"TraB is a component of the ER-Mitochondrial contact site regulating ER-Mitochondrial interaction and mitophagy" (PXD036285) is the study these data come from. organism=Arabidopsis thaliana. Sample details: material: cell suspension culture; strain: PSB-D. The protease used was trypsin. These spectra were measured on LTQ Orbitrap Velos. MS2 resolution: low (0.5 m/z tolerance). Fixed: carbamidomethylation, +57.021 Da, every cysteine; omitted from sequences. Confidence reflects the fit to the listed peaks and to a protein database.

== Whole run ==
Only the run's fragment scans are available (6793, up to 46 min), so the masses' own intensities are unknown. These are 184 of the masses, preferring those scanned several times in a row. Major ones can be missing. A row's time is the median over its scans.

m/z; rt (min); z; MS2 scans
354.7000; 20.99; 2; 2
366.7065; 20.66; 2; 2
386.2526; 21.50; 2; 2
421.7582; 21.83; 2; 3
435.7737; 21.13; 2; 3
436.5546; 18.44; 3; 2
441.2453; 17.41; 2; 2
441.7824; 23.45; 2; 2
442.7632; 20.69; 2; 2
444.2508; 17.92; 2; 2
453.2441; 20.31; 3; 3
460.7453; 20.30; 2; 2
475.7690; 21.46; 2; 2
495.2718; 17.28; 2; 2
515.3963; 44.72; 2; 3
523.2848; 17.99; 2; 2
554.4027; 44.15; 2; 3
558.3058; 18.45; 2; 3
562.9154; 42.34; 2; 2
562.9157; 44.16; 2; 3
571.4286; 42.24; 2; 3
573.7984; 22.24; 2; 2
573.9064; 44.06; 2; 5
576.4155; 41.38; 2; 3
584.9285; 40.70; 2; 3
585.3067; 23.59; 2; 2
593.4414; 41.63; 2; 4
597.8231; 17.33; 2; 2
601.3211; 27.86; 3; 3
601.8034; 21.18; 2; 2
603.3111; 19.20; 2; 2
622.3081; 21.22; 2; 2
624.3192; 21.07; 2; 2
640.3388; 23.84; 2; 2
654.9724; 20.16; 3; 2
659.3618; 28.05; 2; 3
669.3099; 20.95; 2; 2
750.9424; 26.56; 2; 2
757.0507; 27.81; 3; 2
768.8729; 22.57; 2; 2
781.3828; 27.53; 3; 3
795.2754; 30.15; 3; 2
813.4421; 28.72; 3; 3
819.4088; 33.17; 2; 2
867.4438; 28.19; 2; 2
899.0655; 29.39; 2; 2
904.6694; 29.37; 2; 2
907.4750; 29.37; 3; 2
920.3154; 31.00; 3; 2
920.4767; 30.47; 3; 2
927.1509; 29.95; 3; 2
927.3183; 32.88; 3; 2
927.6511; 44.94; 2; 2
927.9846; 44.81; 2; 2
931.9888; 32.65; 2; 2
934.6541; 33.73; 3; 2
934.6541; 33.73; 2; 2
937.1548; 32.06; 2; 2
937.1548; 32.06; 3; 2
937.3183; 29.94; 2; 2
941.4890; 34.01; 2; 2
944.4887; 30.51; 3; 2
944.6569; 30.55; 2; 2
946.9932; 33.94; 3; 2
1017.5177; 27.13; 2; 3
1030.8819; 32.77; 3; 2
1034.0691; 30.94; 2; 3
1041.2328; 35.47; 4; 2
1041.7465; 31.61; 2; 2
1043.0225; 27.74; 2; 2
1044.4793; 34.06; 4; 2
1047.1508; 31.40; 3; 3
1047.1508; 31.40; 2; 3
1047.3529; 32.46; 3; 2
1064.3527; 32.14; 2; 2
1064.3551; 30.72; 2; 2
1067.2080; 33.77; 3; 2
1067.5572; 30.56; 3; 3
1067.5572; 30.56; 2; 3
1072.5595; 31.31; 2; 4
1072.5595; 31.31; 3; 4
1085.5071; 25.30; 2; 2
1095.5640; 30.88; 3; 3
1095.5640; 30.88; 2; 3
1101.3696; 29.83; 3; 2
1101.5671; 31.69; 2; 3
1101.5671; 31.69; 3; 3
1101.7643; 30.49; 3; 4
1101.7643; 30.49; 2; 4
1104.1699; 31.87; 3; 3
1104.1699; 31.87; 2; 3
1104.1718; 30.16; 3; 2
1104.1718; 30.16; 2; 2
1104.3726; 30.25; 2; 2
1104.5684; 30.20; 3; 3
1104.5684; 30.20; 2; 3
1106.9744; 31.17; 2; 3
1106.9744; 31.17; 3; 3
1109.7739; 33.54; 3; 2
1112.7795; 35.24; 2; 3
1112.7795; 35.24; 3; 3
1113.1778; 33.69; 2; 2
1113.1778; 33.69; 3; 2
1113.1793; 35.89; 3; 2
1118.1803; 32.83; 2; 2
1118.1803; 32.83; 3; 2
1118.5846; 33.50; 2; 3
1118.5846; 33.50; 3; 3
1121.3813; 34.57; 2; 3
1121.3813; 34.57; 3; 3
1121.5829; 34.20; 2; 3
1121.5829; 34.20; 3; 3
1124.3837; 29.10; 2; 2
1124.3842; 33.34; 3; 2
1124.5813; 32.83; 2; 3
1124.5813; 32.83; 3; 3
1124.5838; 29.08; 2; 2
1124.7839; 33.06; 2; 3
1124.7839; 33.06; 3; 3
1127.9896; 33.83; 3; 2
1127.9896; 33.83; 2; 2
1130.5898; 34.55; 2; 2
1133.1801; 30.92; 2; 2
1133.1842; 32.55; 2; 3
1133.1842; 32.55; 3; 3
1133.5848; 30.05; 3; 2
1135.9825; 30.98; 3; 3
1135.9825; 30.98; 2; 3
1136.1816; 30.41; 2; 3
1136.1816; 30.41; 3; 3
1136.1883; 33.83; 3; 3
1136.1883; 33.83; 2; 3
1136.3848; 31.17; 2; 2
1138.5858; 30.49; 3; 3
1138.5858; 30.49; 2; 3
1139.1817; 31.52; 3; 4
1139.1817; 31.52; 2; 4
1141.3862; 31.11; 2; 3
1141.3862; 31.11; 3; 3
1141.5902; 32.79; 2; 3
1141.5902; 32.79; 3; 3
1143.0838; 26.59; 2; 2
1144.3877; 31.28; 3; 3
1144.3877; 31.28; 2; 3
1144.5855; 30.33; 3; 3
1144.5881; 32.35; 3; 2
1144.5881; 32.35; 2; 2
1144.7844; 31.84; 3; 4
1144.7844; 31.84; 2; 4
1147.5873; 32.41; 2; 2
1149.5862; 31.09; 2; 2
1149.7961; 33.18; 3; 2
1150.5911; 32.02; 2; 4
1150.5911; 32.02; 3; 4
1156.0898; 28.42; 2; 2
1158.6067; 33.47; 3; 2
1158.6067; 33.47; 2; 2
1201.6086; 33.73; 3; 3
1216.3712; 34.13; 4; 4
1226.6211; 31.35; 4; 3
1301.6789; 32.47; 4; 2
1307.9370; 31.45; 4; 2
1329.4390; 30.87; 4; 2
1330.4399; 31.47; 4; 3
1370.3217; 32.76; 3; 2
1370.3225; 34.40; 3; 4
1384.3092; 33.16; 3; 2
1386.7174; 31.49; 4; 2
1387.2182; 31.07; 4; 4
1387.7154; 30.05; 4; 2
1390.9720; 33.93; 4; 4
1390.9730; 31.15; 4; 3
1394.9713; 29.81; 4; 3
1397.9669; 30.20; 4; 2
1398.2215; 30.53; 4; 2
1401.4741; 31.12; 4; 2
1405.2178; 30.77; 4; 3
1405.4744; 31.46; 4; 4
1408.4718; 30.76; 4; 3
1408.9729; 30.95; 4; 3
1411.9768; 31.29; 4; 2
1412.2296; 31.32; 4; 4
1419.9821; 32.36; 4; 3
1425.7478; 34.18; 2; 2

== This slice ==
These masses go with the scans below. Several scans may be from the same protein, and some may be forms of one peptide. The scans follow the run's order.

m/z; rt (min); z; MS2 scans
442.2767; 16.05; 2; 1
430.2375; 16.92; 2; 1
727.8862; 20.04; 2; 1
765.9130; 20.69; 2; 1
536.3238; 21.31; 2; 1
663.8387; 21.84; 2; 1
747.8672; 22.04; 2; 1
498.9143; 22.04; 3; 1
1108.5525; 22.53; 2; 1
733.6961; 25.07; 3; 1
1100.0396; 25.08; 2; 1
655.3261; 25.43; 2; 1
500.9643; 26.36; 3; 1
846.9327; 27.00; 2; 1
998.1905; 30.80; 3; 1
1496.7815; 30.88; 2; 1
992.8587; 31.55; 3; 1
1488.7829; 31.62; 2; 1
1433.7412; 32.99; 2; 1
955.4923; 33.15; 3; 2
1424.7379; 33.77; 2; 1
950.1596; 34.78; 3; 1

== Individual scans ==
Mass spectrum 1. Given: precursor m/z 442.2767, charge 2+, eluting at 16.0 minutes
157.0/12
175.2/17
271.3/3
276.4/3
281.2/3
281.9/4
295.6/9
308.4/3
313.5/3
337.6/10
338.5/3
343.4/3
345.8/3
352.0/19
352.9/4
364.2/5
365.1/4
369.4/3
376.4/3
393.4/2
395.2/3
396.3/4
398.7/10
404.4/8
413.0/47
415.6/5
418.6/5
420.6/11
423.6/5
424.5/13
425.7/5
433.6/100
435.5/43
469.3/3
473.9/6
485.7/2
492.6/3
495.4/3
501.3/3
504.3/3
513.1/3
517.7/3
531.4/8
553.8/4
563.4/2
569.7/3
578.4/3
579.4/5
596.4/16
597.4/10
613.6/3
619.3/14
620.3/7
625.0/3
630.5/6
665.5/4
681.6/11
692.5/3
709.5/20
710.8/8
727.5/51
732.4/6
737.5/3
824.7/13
Candidate sequences:
#1 RPVAATIR (95%)
Source protein: Large ribosomal subunit protein uL11m (AXX17_At4g40520, A0A384KJP0)
Annotation: 175.2 = y(1), 271.3 = y(2)-NH3, 396.3 = a(4), 433.6 = precursor-H2O++, 495.4 = b(5), 531.4 = y(5), 578.4 = b(6)-H2O, 579.4 = b(6)-NH3, 596.4 = b(6), 630.5 = y(6), 681.6 = a(7), 692.5 = b(7)-NH3, 709.5 = b(7), 727.5 = y(7)

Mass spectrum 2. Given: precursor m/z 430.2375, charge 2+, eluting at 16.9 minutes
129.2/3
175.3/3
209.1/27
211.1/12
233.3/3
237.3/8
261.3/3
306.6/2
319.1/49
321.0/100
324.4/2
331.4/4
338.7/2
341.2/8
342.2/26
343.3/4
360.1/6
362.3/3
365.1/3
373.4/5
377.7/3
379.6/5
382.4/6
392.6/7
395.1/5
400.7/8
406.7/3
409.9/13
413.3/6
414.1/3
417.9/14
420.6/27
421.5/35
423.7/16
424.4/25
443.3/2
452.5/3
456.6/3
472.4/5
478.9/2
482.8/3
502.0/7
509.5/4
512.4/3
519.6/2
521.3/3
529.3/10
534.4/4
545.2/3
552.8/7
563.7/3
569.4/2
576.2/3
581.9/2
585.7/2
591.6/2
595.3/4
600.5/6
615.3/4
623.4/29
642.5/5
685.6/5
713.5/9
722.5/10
Candidate sequences:
#1 HVYEIAK (98%)
Source protein: Large ribosomal subunit protein uL11m (AXX17_At4g40520, A0A384KJP0)
Annotation: 129.2 = y(1)-H2O, 209.1 = a(2), 237.3 = b(2), 331.4 = y(3), 421.5 = precursor-H2O++, 529.3 = b(4), 623.4 = y(5), 642.5 = b(5), 713.5 = b(6), 722.5 = y(6)

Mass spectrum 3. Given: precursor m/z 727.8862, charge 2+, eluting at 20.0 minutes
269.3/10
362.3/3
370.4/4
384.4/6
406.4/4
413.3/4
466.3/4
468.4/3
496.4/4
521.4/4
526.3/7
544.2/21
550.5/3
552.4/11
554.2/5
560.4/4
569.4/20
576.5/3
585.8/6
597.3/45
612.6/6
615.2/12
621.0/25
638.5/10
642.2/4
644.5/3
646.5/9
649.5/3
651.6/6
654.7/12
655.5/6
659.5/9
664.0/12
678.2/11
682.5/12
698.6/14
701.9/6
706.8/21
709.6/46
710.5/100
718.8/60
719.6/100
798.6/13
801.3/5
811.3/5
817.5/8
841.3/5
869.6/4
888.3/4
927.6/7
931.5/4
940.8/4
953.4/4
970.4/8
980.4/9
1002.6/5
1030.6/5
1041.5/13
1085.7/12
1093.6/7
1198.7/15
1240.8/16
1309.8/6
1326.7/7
Candidate sequences:
#1 KQISCSLYLTNK (95%)
Source protein: Vesicle-associated protein 1-1 (PVA11, Q8VZ95)
Annotation: 362.3 = y(3), 370.4 = b(3), 638.5 = y(5), 664.0 = y(11)++, 718.8 = precursor-H2O++, 817.5 = b(7), 980.4 = b(8), 1085.7 = y(9), 1093.6 = b(9), 1198.7 = y(10), 1309.8 = y(11)-NH3, 1326.7 = y(11)

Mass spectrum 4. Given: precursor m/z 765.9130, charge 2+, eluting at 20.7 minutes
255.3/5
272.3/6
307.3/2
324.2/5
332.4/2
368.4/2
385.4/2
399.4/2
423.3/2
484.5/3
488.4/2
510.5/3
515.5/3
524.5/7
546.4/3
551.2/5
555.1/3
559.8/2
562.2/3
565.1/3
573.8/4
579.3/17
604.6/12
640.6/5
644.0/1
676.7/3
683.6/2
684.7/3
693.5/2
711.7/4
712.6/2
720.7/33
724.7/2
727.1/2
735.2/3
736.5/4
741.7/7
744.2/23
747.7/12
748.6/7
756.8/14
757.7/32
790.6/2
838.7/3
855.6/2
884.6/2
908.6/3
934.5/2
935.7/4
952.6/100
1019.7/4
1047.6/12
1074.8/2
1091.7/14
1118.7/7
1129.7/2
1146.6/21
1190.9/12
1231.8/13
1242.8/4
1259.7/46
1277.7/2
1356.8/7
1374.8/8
Candidate sequences:
#1 YCVRPNTGVVLPR (99%)
Source protein: Vesicle-associated protein 1-1 (PVA11, Q8VZ95)
Annotation: 255.3 = y(2)-NH3, 272.3 = y(2), 324.2 = b(2), 385.4 = y(3), 423.3 = b(3), 484.5 = y(4), 555.1 = y(10)++, 562.2 = b(4)-NH3, 579.3 = b(4), 604.6 = y(11)++, 640.6 = y(6), 684.7 = y(12)++, 741.7 = y(7), 756.8 = precursor-H2O++, 855.6 = y(8), 935.7 = y(9)-NH3, 952.6 = y(9), 1047.6 = b(9), 1091.7 = y(10)-NH3, 1118.7 = a(10), 1146.6 = b(10), 1190.9 = y(11)-NH3, 1231.8 = a(11), 1242.8 = b(11)-NH3, 1259.7 = b(11), 1356.8 = b(12)

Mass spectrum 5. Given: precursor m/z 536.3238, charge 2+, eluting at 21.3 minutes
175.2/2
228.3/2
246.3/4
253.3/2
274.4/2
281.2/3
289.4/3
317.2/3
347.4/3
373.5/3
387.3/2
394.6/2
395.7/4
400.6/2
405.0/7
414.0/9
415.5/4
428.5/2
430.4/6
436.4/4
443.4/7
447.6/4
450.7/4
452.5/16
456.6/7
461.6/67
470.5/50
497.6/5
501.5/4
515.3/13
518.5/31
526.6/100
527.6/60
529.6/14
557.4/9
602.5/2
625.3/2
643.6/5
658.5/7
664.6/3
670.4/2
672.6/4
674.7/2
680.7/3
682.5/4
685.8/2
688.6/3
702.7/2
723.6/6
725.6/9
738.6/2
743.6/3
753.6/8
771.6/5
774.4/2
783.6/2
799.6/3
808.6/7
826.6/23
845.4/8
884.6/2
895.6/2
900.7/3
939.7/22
Candidate sequences:
#1 ASSALVVPSIK (75%)
#2 anything else (25%)
Source protein: CRM-domain containing factor CFM3B, chloroplastic (CFM3B, F4JVH1), if the peptide is right
Annotation: 228.3 = b(3)-H2O, 246.3 = b(3), 289.4 = a(4), 317.2 = b(4), 347.4 = y(3), 414.0 = y(8)++, 430.4 = b(5), 529.6 = b(6), 725.6 = b(8), 738.6 = y(7)-NH3, 808.6 = y(8)-H2O, 826.6 = y(8)

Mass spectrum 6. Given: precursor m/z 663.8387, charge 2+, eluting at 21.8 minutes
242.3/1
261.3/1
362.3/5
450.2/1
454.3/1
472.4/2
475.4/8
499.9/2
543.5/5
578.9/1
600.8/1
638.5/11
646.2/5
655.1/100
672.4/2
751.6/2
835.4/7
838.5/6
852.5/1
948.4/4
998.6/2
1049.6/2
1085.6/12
Against scan 3, this peptide measures about 128.10 Da lighter. The peaks in common include that scan's y(3), y(5) and y(9). Moved by the same mass: scan 3's b(8) to 852.5 (b(7) here).
Candidate sequences:
#1 QISCSLYLTNK (99%)
Source protein: Vesicle-associated protein 1-1 (PVA11, Q8VZ95)
Annotation: 261.3 = y(2), 362.3 = y(3), 475.4 = y(4), 543.5 = y(9)++, 638.5 = y(5), 655.1 = precursor-H2O++, 672.4 = b(6)-NH3, 835.4 = b(7)-NH3, 838.5 = y(7), 852.5 = b(7), 998.6 = y(8), 1049.6 = b(9)-NH3, 1085.6 = y(9)

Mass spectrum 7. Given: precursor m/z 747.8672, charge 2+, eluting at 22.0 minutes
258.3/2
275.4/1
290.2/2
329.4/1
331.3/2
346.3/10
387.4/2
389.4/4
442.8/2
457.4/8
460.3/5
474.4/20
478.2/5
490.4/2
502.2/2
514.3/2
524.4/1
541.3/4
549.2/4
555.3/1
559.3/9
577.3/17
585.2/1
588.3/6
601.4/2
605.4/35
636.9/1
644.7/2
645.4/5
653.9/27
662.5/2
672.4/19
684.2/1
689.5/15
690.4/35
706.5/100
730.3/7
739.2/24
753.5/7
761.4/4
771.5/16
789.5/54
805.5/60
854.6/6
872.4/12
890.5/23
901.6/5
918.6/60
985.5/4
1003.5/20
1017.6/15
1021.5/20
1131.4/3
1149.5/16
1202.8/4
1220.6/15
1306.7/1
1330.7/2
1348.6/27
Candidate sequences:
#1 STCEVLVTMQAQK (99%)
Source protein: Vesicle-associated protein 1-1 (PVA11, Q8VZ95)
Annotation: 346.3 = y(3), 457.4 = y(4)-NH3, 474.4 = y(4), 478.2 = b(4), 549.2 = a(5), 559.3 = b(5)-H2O, 577.3 = b(5), 588.3 = y(5)-NH3, 605.4 = y(5), 653.9 = y(11)++, 672.4 = b(6)-H2O, 690.4 = b(6), 706.5 = y(6), 739.2 = precursor-H2O++, 761.4 = a(7), 771.5 = b(7)-H2O, 789.5 = b(7), 805.5 = y(7), 872.4 = b(8)-H2O, 890.5 = b(8), 901.6 = y(8)-NH3, 918.6 = y(8), 1003.5 = b(9)-H2O, 1017.6 = y(9), 1021.5 = b(9), 1149.5 = b(10), 1220.6 = b(11), 1330.7 = b(12)-H2O, 1348.6 = b(12)

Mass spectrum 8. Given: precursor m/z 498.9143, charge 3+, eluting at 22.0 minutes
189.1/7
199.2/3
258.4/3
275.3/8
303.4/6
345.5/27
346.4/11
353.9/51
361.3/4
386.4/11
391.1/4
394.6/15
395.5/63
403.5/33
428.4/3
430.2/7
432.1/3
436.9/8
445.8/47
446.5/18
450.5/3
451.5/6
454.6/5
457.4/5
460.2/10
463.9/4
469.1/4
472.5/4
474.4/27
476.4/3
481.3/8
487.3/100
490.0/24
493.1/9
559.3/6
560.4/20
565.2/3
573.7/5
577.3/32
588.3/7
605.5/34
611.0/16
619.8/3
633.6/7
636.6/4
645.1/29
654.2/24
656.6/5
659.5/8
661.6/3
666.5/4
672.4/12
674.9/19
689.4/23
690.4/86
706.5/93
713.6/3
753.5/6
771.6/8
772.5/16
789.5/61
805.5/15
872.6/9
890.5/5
The same neutral mass as scan 7, at another charge and at about the same time. The peaks in common include that scan's b(6), b(7), b(8), y(4), y(5), y(6), y(7) and y(11)++.
Candidate sequences:
#1 STCEVLVTMQAQK (99%)
Source protein: Vesicle-associated protein 1-1 (PVA11, Q8VZ95)
Annotation: 275.3 = y(2), 353.9 = y(6)++, 386.4 = b(7)-H2O++, 395.5 = b(7)++, 403.5 = y(7)++, 445.8 = b(8)++, 457.4 = y(4)-NH3, 460.2 = y(8)++ or b(4)-H2O, 474.4 = y(4), 493.1 = precursor-H2O+++, 559.3 = b(5)-H2O, 577.3 = b(5), 605.5 = y(5), 611.0 = b(11)++, 645.1 = y(11)-H2O++, 654.2 = y(11)++, 672.4 = b(6)-H2O, 674.9 = b(12)++, 689.4 = y(6)-NH3, 690.4 = b(6), 706.5 = y(6), 789.5 = b(7), 805.5 = y(7), 872.6 = b(8)-H2O, 890.5 = b(8)

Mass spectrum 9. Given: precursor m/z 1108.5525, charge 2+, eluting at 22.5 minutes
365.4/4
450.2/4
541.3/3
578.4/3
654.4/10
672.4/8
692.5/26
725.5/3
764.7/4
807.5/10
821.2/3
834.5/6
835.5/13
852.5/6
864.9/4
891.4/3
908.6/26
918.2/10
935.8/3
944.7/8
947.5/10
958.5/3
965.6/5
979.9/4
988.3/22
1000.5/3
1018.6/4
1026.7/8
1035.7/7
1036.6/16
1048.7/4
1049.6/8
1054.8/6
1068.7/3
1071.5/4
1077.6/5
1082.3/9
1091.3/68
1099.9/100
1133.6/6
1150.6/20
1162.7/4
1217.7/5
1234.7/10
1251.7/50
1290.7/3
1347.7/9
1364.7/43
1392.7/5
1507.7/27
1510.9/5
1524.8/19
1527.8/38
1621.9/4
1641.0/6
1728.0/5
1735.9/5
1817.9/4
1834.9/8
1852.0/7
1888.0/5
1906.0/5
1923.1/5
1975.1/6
Relative to scan 6, the neutral mass is about 889.43 Da heavier. Shared peaks include that scan's b(7). Shifted by that mass: that scan's y(2) to 1150.6 (y(10) here), y(3) to 1251.7 (y(11) here), y(4) to 1364.7 (y(12) here), y(5) to 1527.8 (y(13) here), y(7) to 1728.0 (y(15) here).
Candidate sequences:
#1 QISCSLYLTNKTDNNVAFK (99%)
Source protein: Vesicle-associated protein 1-1 (PVA11, Q8VZ95)
Annotation: 365.4 = y(3), 578.4 = y(5), 672.4 = b(6)-NH3, 692.5 = y(6), 764.7 = y(13)++, 807.5 = y(7), 821.2 = y(14)++, 834.5 = b(7)-H2O, 835.5 = b(7)-NH3, 852.5 = b(7), 908.6 = y(8), 944.7 = y(16)++, 947.5 = b(8)-H2O, 965.6 = b(8), 988.3 = y(17)++, 1018.6 = y(9)-H2O, 1036.6 = y(9), 1048.7 = b(9)-H2O, 1049.6 = b(9)-NH3, 1099.9 = precursor-H2O++, 1133.6 = y(10)-NH3, 1150.6 = y(10), 1162.7 = b(10)-H2O, 1234.7 = y(11)-NH3, 1251.7 = y(11), 1290.7 = b(11)-H2O, 1347.7 = y(12)-NH3, 1364.7 = y(12), 1392.7 = b(12)-NH3, 1507.7 = b(13)-NH3, 1510.9 = y(13)-NH3, 1524.8 = b(13), 1527.8 = y(13), 1621.9 = b(14)-NH3, 1641.0 = y(14), 1728.0 = y(15), 1735.9 = b(15)-NH3, 1834.9 = b(16)-NH3, 1852.0 = b(16), 1888.0 = y(16), 1906.0 = b(17)-NH3, 1923.1 = b(17), 1975.1 = y(17)

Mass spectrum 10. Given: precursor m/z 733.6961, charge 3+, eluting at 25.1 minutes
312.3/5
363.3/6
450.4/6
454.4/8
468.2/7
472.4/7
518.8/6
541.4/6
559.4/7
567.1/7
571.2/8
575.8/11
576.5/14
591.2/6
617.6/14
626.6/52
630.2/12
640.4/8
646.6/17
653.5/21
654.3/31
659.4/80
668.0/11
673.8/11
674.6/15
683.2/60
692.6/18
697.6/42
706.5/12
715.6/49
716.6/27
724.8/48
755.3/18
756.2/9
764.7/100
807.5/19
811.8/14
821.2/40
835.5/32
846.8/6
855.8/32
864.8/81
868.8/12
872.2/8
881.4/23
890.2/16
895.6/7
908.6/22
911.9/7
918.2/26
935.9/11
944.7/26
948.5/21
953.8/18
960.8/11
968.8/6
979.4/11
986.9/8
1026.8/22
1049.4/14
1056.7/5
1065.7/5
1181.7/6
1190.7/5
Compared with scan 9, the neutral mass is about 17.02 Da lighter. The peaks in common include scan 9's y(6), y(7), y(8), y(13)++ and y(14)++. Moved by the same mass: that scan's b(7) to 835.5, b(8) to 948.5.
Candidate sequences:
#1 (-17.03)-QISCSLYLTNKTDNNVAFK (99%)
Source protein: Vesicle-associated protein 1-1 (PVA11, Q8VZ95)
Annotation: 312.3 = b(3), 472.4 = b(4), 518.8 = y(9)++, 541.4 = b(5)-H2O, 559.4 = b(5), 575.8 = y(10)++, 617.6 = y(11)-H2O++, 626.6 = y(11)++, 630.2 = y(16)+++, 646.6 = b(11)++, 654.3 = b(6)-H2O, 659.4 = y(17)+++, 683.2 = y(12)++, 692.6 = y(6), 764.7 = y(13)++, 807.5 = y(7), 811.8 = b(14)++, 821.2 = y(14)++, 835.5 = b(7), 864.8 = y(15)++, 868.8 = b(15)++, 908.6 = y(8), 918.2 = b(16)++, 944.7 = y(16)++ or b(17)-H2O++, 948.5 = b(8), 953.8 = b(17)++, 1049.4 = b(9)

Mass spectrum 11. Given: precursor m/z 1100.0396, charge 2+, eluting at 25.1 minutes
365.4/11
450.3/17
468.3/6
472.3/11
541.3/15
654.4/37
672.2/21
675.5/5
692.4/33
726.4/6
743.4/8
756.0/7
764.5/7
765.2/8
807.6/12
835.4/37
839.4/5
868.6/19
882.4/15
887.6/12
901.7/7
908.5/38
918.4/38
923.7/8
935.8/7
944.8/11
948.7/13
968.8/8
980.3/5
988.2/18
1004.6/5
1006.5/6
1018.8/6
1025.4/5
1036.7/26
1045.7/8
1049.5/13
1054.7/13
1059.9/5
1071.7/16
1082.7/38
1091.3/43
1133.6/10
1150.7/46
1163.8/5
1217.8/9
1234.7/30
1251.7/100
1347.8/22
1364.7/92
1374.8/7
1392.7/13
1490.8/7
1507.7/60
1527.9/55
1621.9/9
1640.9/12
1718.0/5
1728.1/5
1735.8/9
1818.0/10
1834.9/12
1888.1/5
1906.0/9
Same neutral mass as scan 10, in a different charge state and at about the same time. The peaks in common include scan 10's b(4), b(7), b(9), b(15)++, y(6), y(7), y(8) and y(13)++.
Candidate sequences:
#1 (-17.03)-QISCSLYLTNKTDNNVAFK (99%)
Source protein: Vesicle-associated protein 1-1 (PVA11, Q8VZ95)
Annotation: 365.4 = y(3), 472.3 = b(4), 541.3 = b(5)-H2O, 654.4 = b(6)-H2O, 672.2 = b(6), 675.5 = y(6)-NH3, 692.4 = y(6), 764.5 = y(13)++, 807.6 = y(7), 835.4 = b(7), 868.6 = b(15)++, 908.5 = y(8), 944.8 = y(16)++, 988.2 = y(17)++, 1036.7 = y(9), 1049.5 = b(9), 1091.3 = precursor-H2O++, 1133.6 = y(10)-NH3, 1150.7 = y(10), 1163.8 = b(10), 1234.7 = y(11)-NH3, 1251.7 = y(11), 1347.8 = y(12)-NH3, 1364.7 = y(12), 1374.8 = b(12)-H2O, 1392.7 = b(12), 1490.8 = b(13)-NH3, 1507.7 = b(13), 1527.9 = y(13), 1621.9 = b(14), 1640.9 = y(14), 1718.0 = b(15)-H2O, 1728.1 = y(15), 1735.8 = b(15), 1818.0 = b(16)-NH3, 1834.9 = b(16), 1906.0 = b(17)

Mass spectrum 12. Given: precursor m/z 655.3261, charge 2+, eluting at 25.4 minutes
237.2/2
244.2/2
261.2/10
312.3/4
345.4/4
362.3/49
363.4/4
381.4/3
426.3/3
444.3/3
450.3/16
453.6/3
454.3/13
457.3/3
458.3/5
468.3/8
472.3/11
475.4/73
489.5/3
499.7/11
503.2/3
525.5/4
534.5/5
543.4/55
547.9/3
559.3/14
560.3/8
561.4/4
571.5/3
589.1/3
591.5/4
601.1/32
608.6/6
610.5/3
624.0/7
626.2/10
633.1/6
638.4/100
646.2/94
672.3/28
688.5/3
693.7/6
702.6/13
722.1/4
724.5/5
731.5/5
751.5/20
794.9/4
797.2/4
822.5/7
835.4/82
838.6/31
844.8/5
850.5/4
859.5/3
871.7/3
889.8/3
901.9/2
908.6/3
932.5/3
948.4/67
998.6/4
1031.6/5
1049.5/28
Against scan 6, this peptide measures about 17.03 Da lighter. The peaks in common include scan 6's y(2), y(3), y(4), y(5), y(7), y(8) and y(9)++. Shifted by that mass: scan 6's b(7) to 835.4.
Candidate sequences:
#1 (-17.03)-QISCSLYLTNK (99%)
Source protein: Vesicle-associated protein 1-1 (PVA11, Q8VZ95)
Annotation: 244.2 = y(2)-NH3, 261.2 = y(2), 312.3 = b(3), 362.3 = y(3), 363.4 = y(3) 13C, 444.3 = a(4), 454.3 = b(4)-H2O, 457.3 = y(4)-H2O, 458.3 = y(4)-NH3, 472.3 = b(4), 475.4 = y(4), 499.7 = y(8)++, 543.4 = y(9)++, 559.3 = b(5), 638.4 = y(5), 646.2 = precursor-H2O++, 672.3 = b(6), 751.5 = y(6), 835.4 = b(7), 838.6 = y(7), 948.4 = b(8), 998.6 = y(8), 1031.6 = b(9)-H2O, 1049.5 = b(9)

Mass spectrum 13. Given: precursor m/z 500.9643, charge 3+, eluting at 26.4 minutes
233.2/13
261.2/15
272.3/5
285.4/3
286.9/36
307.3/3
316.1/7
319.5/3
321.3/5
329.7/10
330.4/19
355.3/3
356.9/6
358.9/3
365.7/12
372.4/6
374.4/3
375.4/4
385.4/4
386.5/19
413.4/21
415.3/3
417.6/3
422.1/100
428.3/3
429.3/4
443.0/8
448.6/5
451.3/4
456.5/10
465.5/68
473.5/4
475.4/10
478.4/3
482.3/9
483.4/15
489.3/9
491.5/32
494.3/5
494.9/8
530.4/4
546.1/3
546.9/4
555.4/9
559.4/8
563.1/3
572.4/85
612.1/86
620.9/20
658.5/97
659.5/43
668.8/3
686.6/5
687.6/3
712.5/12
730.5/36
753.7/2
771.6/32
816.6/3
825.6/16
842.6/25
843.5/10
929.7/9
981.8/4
Candidate sequences:
#1 FLLQGVIASPGVTAK (99%)
Source protein: Vesicle-associated protein 1-1 (PVA11, Q8VZ95)
Annotation: 233.2 = a(2), 261.2 = b(2), 286.9 = y(6)++, 330.4 = y(7)++, 365.7 = y(8)++, 374.4 = b(3), 386.5 = b(7)++, 422.1 = b(8)++ or y(9)++, 456.5 = b(9)-H2O++, 465.5 = b(9)++, 475.4 = y(5), 491.5 = y(11)-H2O++, 555.4 = y(6)-NH3 or y(12)-H2O++, 559.4 = b(5), 572.4 = y(6), 612.1 = y(13)-H2O++, 620.9 = y(13)++, 658.5 = b(6), 730.5 = y(8), 771.6 = b(7), 825.6 = y(9)-H2O or b(8)-NH3, 842.6 = b(8), 929.7 = b(9)

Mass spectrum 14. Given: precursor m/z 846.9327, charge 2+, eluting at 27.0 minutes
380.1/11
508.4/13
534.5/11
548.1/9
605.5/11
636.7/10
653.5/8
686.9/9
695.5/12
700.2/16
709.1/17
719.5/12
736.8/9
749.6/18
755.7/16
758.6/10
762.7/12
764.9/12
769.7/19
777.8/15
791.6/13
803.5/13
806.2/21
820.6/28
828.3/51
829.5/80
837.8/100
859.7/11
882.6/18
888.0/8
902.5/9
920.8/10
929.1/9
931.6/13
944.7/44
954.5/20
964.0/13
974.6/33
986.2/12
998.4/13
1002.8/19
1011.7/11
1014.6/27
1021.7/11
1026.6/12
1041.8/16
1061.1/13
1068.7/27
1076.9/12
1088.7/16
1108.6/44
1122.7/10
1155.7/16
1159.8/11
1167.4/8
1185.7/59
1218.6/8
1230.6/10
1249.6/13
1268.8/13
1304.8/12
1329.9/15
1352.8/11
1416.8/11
Candidate sequences:
#1 YLSGSPNPDLDLVFR (99%)
Source protein: Pentatricopeptide repeat-containing protein At3g48250, chloroplastic (At3g48250, Q9STK5)
Annotation: 508.4 = b(5), 534.5 = y(4), 605.5 = b(6), 709.1 = y(13)++, 719.5 = b(7), 762.7 = y(6), 837.8 = precursor-H2O++, 931.6 = b(9), 974.6 = y(8), 1026.6 = b(10)-H2O, 1088.7 = y(9), 1159.8 = b(11), 1185.7 = y(10), 1329.9 = y(12), 1416.8 = y(13)

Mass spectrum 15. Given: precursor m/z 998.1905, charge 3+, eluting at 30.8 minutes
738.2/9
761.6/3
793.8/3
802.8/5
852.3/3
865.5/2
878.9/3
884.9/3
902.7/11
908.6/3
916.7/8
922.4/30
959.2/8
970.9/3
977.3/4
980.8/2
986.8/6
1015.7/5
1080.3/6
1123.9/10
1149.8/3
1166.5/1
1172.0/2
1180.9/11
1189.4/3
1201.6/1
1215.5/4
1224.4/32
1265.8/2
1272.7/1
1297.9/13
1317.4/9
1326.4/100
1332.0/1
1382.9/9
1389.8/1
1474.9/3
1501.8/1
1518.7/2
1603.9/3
Candidate sequences:
#1 DLIGM(+15.99)SNSELLTVEPLDLQFPFELKK (50%)
#2 DLIGM(+15.99)SNSELITVEPLDLQFPFELKK (50%)
Source protein: Vesicle-associated protein 1-1 (PVA11, Q8VZ95)
Annotation, taking the likeliest candidate: 738.2 = y(12)++, 761.6 = y(6), 802.8 = y(13)++, 852.3 = y(14)++, 884.9 = y(23)+++, 902.7 = y(15)++, 908.6 = y(7), 922.4 = b(17)++ or y(24)+++, 959.2 = y(16)++, 1015.7 = y(17)++, 1080.3 = y(18)++, 1123.9 = y(19)++, 1149.8 = y(9), 1180.9 = y(20)++, 1224.4 = y(21)++, 1297.9 = y(22)++, 1317.4 = y(23)-H2O++, 1326.4 = y(23)++, 1382.9 = y(24)++, 1389.8 = b(13), 1474.9 = y(12), 1518.7 = b(14), 1603.9 = y(13)

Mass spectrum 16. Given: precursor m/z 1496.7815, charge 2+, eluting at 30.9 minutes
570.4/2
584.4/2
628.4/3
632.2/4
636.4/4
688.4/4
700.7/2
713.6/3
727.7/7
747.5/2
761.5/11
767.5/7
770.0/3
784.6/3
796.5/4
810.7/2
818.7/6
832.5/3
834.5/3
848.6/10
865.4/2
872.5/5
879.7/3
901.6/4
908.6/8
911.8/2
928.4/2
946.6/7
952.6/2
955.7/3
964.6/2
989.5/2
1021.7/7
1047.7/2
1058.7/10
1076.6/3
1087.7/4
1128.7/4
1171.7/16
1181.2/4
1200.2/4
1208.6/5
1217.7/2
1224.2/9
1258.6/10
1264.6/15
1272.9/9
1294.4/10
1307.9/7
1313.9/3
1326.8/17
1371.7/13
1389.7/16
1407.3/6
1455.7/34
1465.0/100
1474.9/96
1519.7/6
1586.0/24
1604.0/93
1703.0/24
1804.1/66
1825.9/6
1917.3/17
Candidate sequences:
#1 DLIGM(+15.99)SNSELLTVEPLDLQFPFELKK (45%)
#2 DLIGM(+15.99)SNSELITVEPLDLQFPFELKK (45%)
Source protein: Vesicle-associated protein 1-1 (PVA11, Q8VZ95)
Annotation, taking the likeliest candidate: 747.5 = b(7), 761.5 = y(6), 834.5 = b(8), 908.6 = y(7), 946.6 = b(9)-NH3, 1058.7 = b(10)-H2O, 1076.6 = b(10), 1171.7 = b(11)-H2O, 1224.2 = y(21)++, 1264.6 = y(10), 1371.7 = b(13)-H2O, 1389.7 = b(13), 1474.9 = y(12), 1586.0 = y(13)-H2O, 1604.0 = y(13), 1703.0 = y(14), 1804.1 = y(15), 1825.9 = b(17)-H2O, 1917.3 = y(16)

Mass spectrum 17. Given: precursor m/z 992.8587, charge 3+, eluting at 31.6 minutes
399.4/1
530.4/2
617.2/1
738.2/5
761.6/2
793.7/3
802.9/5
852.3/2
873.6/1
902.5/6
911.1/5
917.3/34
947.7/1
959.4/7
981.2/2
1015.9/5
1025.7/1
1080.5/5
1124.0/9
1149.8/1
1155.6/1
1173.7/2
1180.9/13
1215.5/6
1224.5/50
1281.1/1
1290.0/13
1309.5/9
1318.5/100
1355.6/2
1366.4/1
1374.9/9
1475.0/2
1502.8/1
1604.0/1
Candidate sequences:
#1 DLIGMSNSELLTVEPLDLQFPFELKK (50%)
#2 DLIGMSNSELITVEPLDLQFPFELKK (50%)
Source protein: Vesicle-associated protein 1-1 (PVA11, Q8VZ95)
Annotation, taking the likeliest candidate: 530.4 = b(5), 738.2 = y(12)++, 761.6 = y(6), 793.7 = y(13)-H2O++, 802.9 = y(13)++, 902.5 = y(15)++, 959.4 = y(16)++, 1015.9 = y(17)++, 1080.5 = y(18)++, 1124.0 = y(19)++, 1149.8 = y(9), 1173.7 = b(11), 1180.9 = y(20)++, 1215.5 = y(21)-H2O++, 1224.5 = y(21)++, 1290.0 = y(22)++, 1309.5 = y(23)-H2O++, 1318.5 = y(23)++, 1374.9 = y(24)++, 1502.8 = b(14), 1604.0 = y(13)

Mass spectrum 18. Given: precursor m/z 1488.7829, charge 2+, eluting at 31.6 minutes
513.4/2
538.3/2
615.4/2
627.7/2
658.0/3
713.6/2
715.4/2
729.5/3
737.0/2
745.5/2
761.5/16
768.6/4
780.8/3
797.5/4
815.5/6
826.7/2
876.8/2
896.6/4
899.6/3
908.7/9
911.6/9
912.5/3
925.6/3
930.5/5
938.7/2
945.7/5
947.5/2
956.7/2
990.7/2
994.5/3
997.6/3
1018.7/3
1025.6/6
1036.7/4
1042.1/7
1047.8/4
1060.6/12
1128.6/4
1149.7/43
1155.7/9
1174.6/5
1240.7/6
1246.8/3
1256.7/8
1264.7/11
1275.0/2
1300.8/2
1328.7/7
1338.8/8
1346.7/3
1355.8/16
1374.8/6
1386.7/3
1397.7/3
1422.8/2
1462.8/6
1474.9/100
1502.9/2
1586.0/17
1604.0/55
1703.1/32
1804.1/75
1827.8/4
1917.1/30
Candidate sequences:
#1 DLIGMSNSELLTVEPLDLQFPFELKK (45%)
#2 DLIGMSNSELITVEPLDLQFPFELKK (45%)
Source protein: Vesicle-associated protein 1-1 (PVA11, Q8VZ95)
Annotation, taking the likeliest candidate: 713.6 = b(7)-H2O, 761.5 = y(6), 908.7 = y(7), 930.5 = b(9)-NH3, 947.5 = b(9), 1018.7 = y(8)-H2O, 1036.7 = y(8), 1060.6 = b(10), 1149.7 = y(9), 1155.7 = b(11)-H2O, 1256.7 = b(12)-H2O, 1264.7 = y(10), 1355.8 = b(13)-H2O, 1374.8 = y(24)++, 1474.9 = y(12), 1502.9 = b(14), 1586.0 = y(13)-H2O, 1604.0 = y(13), 1703.1 = y(14), 1804.1 = y(15), 1827.8 = b(17), 1917.1 = y(16)

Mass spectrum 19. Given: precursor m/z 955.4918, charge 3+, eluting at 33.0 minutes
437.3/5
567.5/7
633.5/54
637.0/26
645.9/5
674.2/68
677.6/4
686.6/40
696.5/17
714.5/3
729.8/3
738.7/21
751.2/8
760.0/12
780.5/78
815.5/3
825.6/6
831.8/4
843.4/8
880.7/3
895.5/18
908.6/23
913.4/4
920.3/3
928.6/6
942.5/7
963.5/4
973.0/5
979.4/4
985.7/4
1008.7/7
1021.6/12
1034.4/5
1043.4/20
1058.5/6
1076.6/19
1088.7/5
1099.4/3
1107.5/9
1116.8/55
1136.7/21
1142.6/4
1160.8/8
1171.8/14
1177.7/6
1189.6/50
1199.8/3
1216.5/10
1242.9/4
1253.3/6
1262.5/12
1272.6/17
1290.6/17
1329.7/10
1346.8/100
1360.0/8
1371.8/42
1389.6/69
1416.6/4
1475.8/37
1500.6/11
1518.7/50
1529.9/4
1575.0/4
Candidate sequences:
#1 DLIGM(+15.99)SNSELLTVEPLDLQFPFELK (50%)
#2 DLIGM(+15.99)SNSELITVEPLDLQFPFELK (50%)
Source protein: Vesicle-associated protein 1-1 (PVA11, Q8VZ95)
Annotation, taking the likeliest candidate: 633.5 = y(5), 637.0 = b(12)-H2O++, 645.9 = b(12)++, 674.2 = y(11)++, 686.6 = b(13)-H2O++, 738.7 = y(12)++, 760.0 = b(14)++, 780.5 = y(6), 908.6 = y(7), 963.5 = b(9), 1021.6 = y(8), 1043.4 = b(19)++, 1058.5 = b(10)-H2O, 1076.6 = b(10), 1116.8 = y(19)++ or b(20)++, 1136.7 = y(9), 1171.8 = b(11)-H2O, 1189.6 = b(11), 1253.3 = y(22)-H2O++, 1262.5 = y(22)++, 1272.6 = b(12)-H2O, 1290.6 = b(12), 1329.7 = y(11)-NH3, 1346.8 = y(11), 1360.0 = b(24)++, 1371.8 = b(13)-H2O, 1389.6 = b(13), 1475.8 = y(12), 1518.7 = b(14), 1575.0 = y(13)

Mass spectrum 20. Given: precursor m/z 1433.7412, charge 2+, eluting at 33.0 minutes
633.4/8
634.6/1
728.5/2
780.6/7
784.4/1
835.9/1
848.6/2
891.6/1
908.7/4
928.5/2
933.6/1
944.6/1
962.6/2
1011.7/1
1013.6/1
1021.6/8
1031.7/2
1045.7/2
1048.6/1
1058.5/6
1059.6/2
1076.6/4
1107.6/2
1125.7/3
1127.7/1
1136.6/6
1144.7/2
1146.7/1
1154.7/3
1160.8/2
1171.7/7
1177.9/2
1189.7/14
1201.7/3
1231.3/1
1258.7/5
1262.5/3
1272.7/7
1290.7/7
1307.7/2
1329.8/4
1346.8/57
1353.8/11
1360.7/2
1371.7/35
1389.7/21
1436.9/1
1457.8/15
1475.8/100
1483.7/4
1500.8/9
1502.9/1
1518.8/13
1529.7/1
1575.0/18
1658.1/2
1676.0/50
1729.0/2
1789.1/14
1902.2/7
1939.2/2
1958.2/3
Candidate sequences:
#1 DLIGM(+15.99)SNSELLTVEPLDLQFPFELK via the M+2 peak (50%)
#2 DLIGM(+15.99)SNSELITVEPLDLQFPFELK via the M+2 peak (50%)
Source protein: Vesicle-associated protein 1-1 (PVA11, Q8VZ95)
Annotation, taking the likeliest candidate: 633.4 = y(5) or b(6), 780.6 = y(6), 908.7 = y(7), 1021.6 = y(8), 1058.5 = b(10)-H2O, 1076.6 = b(10), 1136.6 = y(9), 1171.7 = b(11)-H2O, 1189.7 = b(11), 1272.7 = b(12)-H2O, 1290.7 = b(12), 1329.8 = y(11)-NH3, 1346.8 = y(11), 1371.7 = b(13)-H2O, 1389.7 = b(13), 1457.8 = y(12)-H2O, 1475.8 = y(12), 1500.8 = b(14)-H2O, 1518.8 = b(14), 1575.0 = y(13), 1676.0 = y(14), 1729.0 = b(16), 1789.1 = y(15), 1902.2 = y(16)

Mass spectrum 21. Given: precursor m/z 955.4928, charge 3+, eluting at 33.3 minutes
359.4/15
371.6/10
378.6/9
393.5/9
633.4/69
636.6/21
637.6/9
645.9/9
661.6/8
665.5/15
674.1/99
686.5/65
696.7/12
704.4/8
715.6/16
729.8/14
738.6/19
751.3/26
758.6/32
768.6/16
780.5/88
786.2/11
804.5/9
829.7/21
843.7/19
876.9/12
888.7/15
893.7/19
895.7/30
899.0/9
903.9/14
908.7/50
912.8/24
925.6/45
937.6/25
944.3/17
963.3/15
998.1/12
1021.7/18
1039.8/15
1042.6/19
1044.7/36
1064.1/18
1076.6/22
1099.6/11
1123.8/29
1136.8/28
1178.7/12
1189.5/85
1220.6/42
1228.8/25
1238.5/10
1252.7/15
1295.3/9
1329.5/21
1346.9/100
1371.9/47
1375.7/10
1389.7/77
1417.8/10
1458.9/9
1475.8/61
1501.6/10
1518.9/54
Candidate sequences:
#1 DLIGM(+15.99)SNSELLTVEPLDLQFPFELK (45%)
#2 DLIGM(+15.99)SNSELITVEPLDLQFPFELK (45%)
Source protein: Vesicle-associated protein 1-1 (PVA11, Q8VZ95)
Annotation, taking the likeliest candidate: 633.4 = b(6) or y(5), 645.9 = b(12)++, 674.1 = y(11)++, 686.5 = b(13)-H2O++, 738.6 = y(12)++, 780.5 = y(6), 829.7 = y(14)-H2O++, 908.7 = y(7), 1021.7 = y(8), 1076.6 = b(10), 1136.8 = y(9), 1346.9 = y(11), 1375.7 = y(24)++, 1389.7 = b(13), 1475.8 = y(12), 1518.9 = b(14)

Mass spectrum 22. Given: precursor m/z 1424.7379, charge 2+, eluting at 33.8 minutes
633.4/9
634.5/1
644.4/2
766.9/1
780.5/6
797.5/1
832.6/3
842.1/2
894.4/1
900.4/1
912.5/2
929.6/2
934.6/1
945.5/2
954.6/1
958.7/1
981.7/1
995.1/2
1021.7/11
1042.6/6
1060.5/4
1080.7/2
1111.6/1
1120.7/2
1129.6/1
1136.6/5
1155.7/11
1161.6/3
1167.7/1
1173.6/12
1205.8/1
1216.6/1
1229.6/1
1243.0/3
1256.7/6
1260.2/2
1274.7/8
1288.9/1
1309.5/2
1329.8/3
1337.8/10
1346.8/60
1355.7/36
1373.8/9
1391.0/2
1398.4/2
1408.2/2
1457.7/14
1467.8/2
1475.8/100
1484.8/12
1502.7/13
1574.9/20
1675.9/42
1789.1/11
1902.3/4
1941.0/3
Candidate sequences:
#1 DLIGMSNSELLTVEPLDLQFPFELK (45%)
#2 DLIGMSNSELITVEPLDLQFPFELK (45%)
Source protein: Vesicle-associated protein 1-1 (PVA11, Q8VZ95)
Annotation, taking the likeliest candidate: 633.4 = y(5), 634.5 = y(5) 13C, 780.5 = y(6), 929.6 = b(9)-H2O, 1021.7 = y(8), 1042.6 = b(10)-H2O, 1060.5 = b(10), 1136.6 = y(9), 1155.7 = b(11)-H2O, 1173.6 = b(11), 1256.7 = b(12)-H2O, 1274.7 = b(12), 1329.8 = y(11)-NH3, 1346.8 = y(11), 1355.7 = b(13)-H2O, 1373.8 = b(13), 1457.7 = y(12)-H2O, 1475.8 = y(12), 1484.8 = b(14)-H2O, 1502.7 = b(14), 1574.9 = y(13), 1675.9 = y(14), 1789.1 = y(15), 1902.3 = y(16), 1941.0 = b(18)

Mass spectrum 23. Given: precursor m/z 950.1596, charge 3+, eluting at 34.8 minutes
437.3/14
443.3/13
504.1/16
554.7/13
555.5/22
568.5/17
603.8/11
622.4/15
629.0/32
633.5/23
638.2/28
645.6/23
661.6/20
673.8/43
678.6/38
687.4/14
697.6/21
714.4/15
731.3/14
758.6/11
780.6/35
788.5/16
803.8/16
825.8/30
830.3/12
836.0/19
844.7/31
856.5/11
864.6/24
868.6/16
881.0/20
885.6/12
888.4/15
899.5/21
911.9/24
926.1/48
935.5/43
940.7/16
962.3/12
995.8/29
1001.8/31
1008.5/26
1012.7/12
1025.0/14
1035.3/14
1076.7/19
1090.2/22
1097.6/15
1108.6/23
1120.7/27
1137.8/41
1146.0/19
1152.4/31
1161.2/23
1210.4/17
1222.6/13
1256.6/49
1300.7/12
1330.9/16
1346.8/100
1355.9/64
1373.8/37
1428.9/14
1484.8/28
Candidate sequences:
#1 DLIGMSNSELLTVEPLDLQFPFELK (45%)
#2 DLIGMSNSELITVEPLDLQFPFELK (45%)
Source protein: Vesicle-associated protein 1-1 (PVA11, Q8VZ95)
Annotation, taking the likeliest candidate: 629.0 = b(12)-H2O++, 633.5 = y(5), 638.2 = b(12)++, 678.6 = b(13)-H2O++, 687.4 = b(13)++, 714.4 = b(7)-NH3, 731.3 = b(7), 780.6 = y(6), 962.3 = b(18)-H2O++, 1035.3 = b(19)++, 1108.6 = b(20)++, 1346.8 = y(11), 1373.8 = b(13), 1484.8 = b(14)-H2O

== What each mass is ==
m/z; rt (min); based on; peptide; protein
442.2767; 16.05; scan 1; RPVAATIR; Large ribosomal subunit protein uL11m (A0A384KJP0)
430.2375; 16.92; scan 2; HVYEIAK; Large ribosomal subunit protein uL11m (A0A384KJP0)
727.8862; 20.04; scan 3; KQISCSLYLTNK; PVA11
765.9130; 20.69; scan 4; YCVRPNTGVVLPR; PVA11
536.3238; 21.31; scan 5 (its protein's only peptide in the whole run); ASSALVVPSIK (uncertain); CFM3B, if the peptide is right (rests on one peptide)
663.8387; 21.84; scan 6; QISCSLYLTNK; PVA11
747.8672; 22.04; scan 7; STCEVLVTMQAQK; PVA11
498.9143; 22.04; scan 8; STCEVLVTMQAQK; PVA11
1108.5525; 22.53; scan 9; QISCSLYLTNKTDNNVAFK; PVA11
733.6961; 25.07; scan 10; (-17.03)-QISCSLYLTNKTDNNVAFK; PVA11
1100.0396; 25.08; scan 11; (-17.03)-QISCSLYLTNKTDNNVAFK; PVA11
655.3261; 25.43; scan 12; (-17.03)-QISCSLYLTNK; PVA11
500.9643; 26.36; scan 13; FLLQGVIASPGVTAK; PVA11
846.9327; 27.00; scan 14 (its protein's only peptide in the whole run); YLSGSPNPDLDLVFR; At3g48250 (rests on one peptide)
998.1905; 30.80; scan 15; DLIGM(+15.99)SNSELLTVEPLDLQFPFELKK (I or L uncertain); PVA11
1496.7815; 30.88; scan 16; DLIGM(+15.99)SNSELLTVEPLDLQFPFELKK (I or L uncertain); PVA11
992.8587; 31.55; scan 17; DLIGMSNSELLTVEPLDLQFPFELKK (I or L uncertain); PVA11
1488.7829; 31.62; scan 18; DLIGMSNSELLTVEPLDLQFPFELKK (I or L uncertain); PVA11
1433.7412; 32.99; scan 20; DLIGM(+15.99)SNSELLTVEPLDLQFPFELK via the M+2 peak (I or L uncertain); PVA11
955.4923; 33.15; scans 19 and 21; DLIGM(+15.99)SNSELLTVEPLDLQFPFELK (I or L uncertain); PVA11
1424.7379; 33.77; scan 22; DLIGMSNSELLTVEPLDLQFPFELK (I or L uncertain); PVA11
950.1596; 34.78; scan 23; DLIGMSNSELLTVEPLDLQFPFELK (I or L uncertain); PVA11

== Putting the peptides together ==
- Scans 1 and 2: 2 peptides of Large ribosomal subunit protein uL11m (AXX17_At4g40520, A0A384KJP0). These scans cover residues 11-18 and 113-119 of its 155 residues.
- Scans 3, 4, 6, 7, 8, 9, 10, 11, 12, 13, 15, 16, 17, 18, 19, 20, 21, 22 and 23: 8 peptides of Vesicle-associated protein 1-1 (PVA11, Q8VZ95). These scans cover residues 13-57, 66-91 and 103-117 of its 256 residues.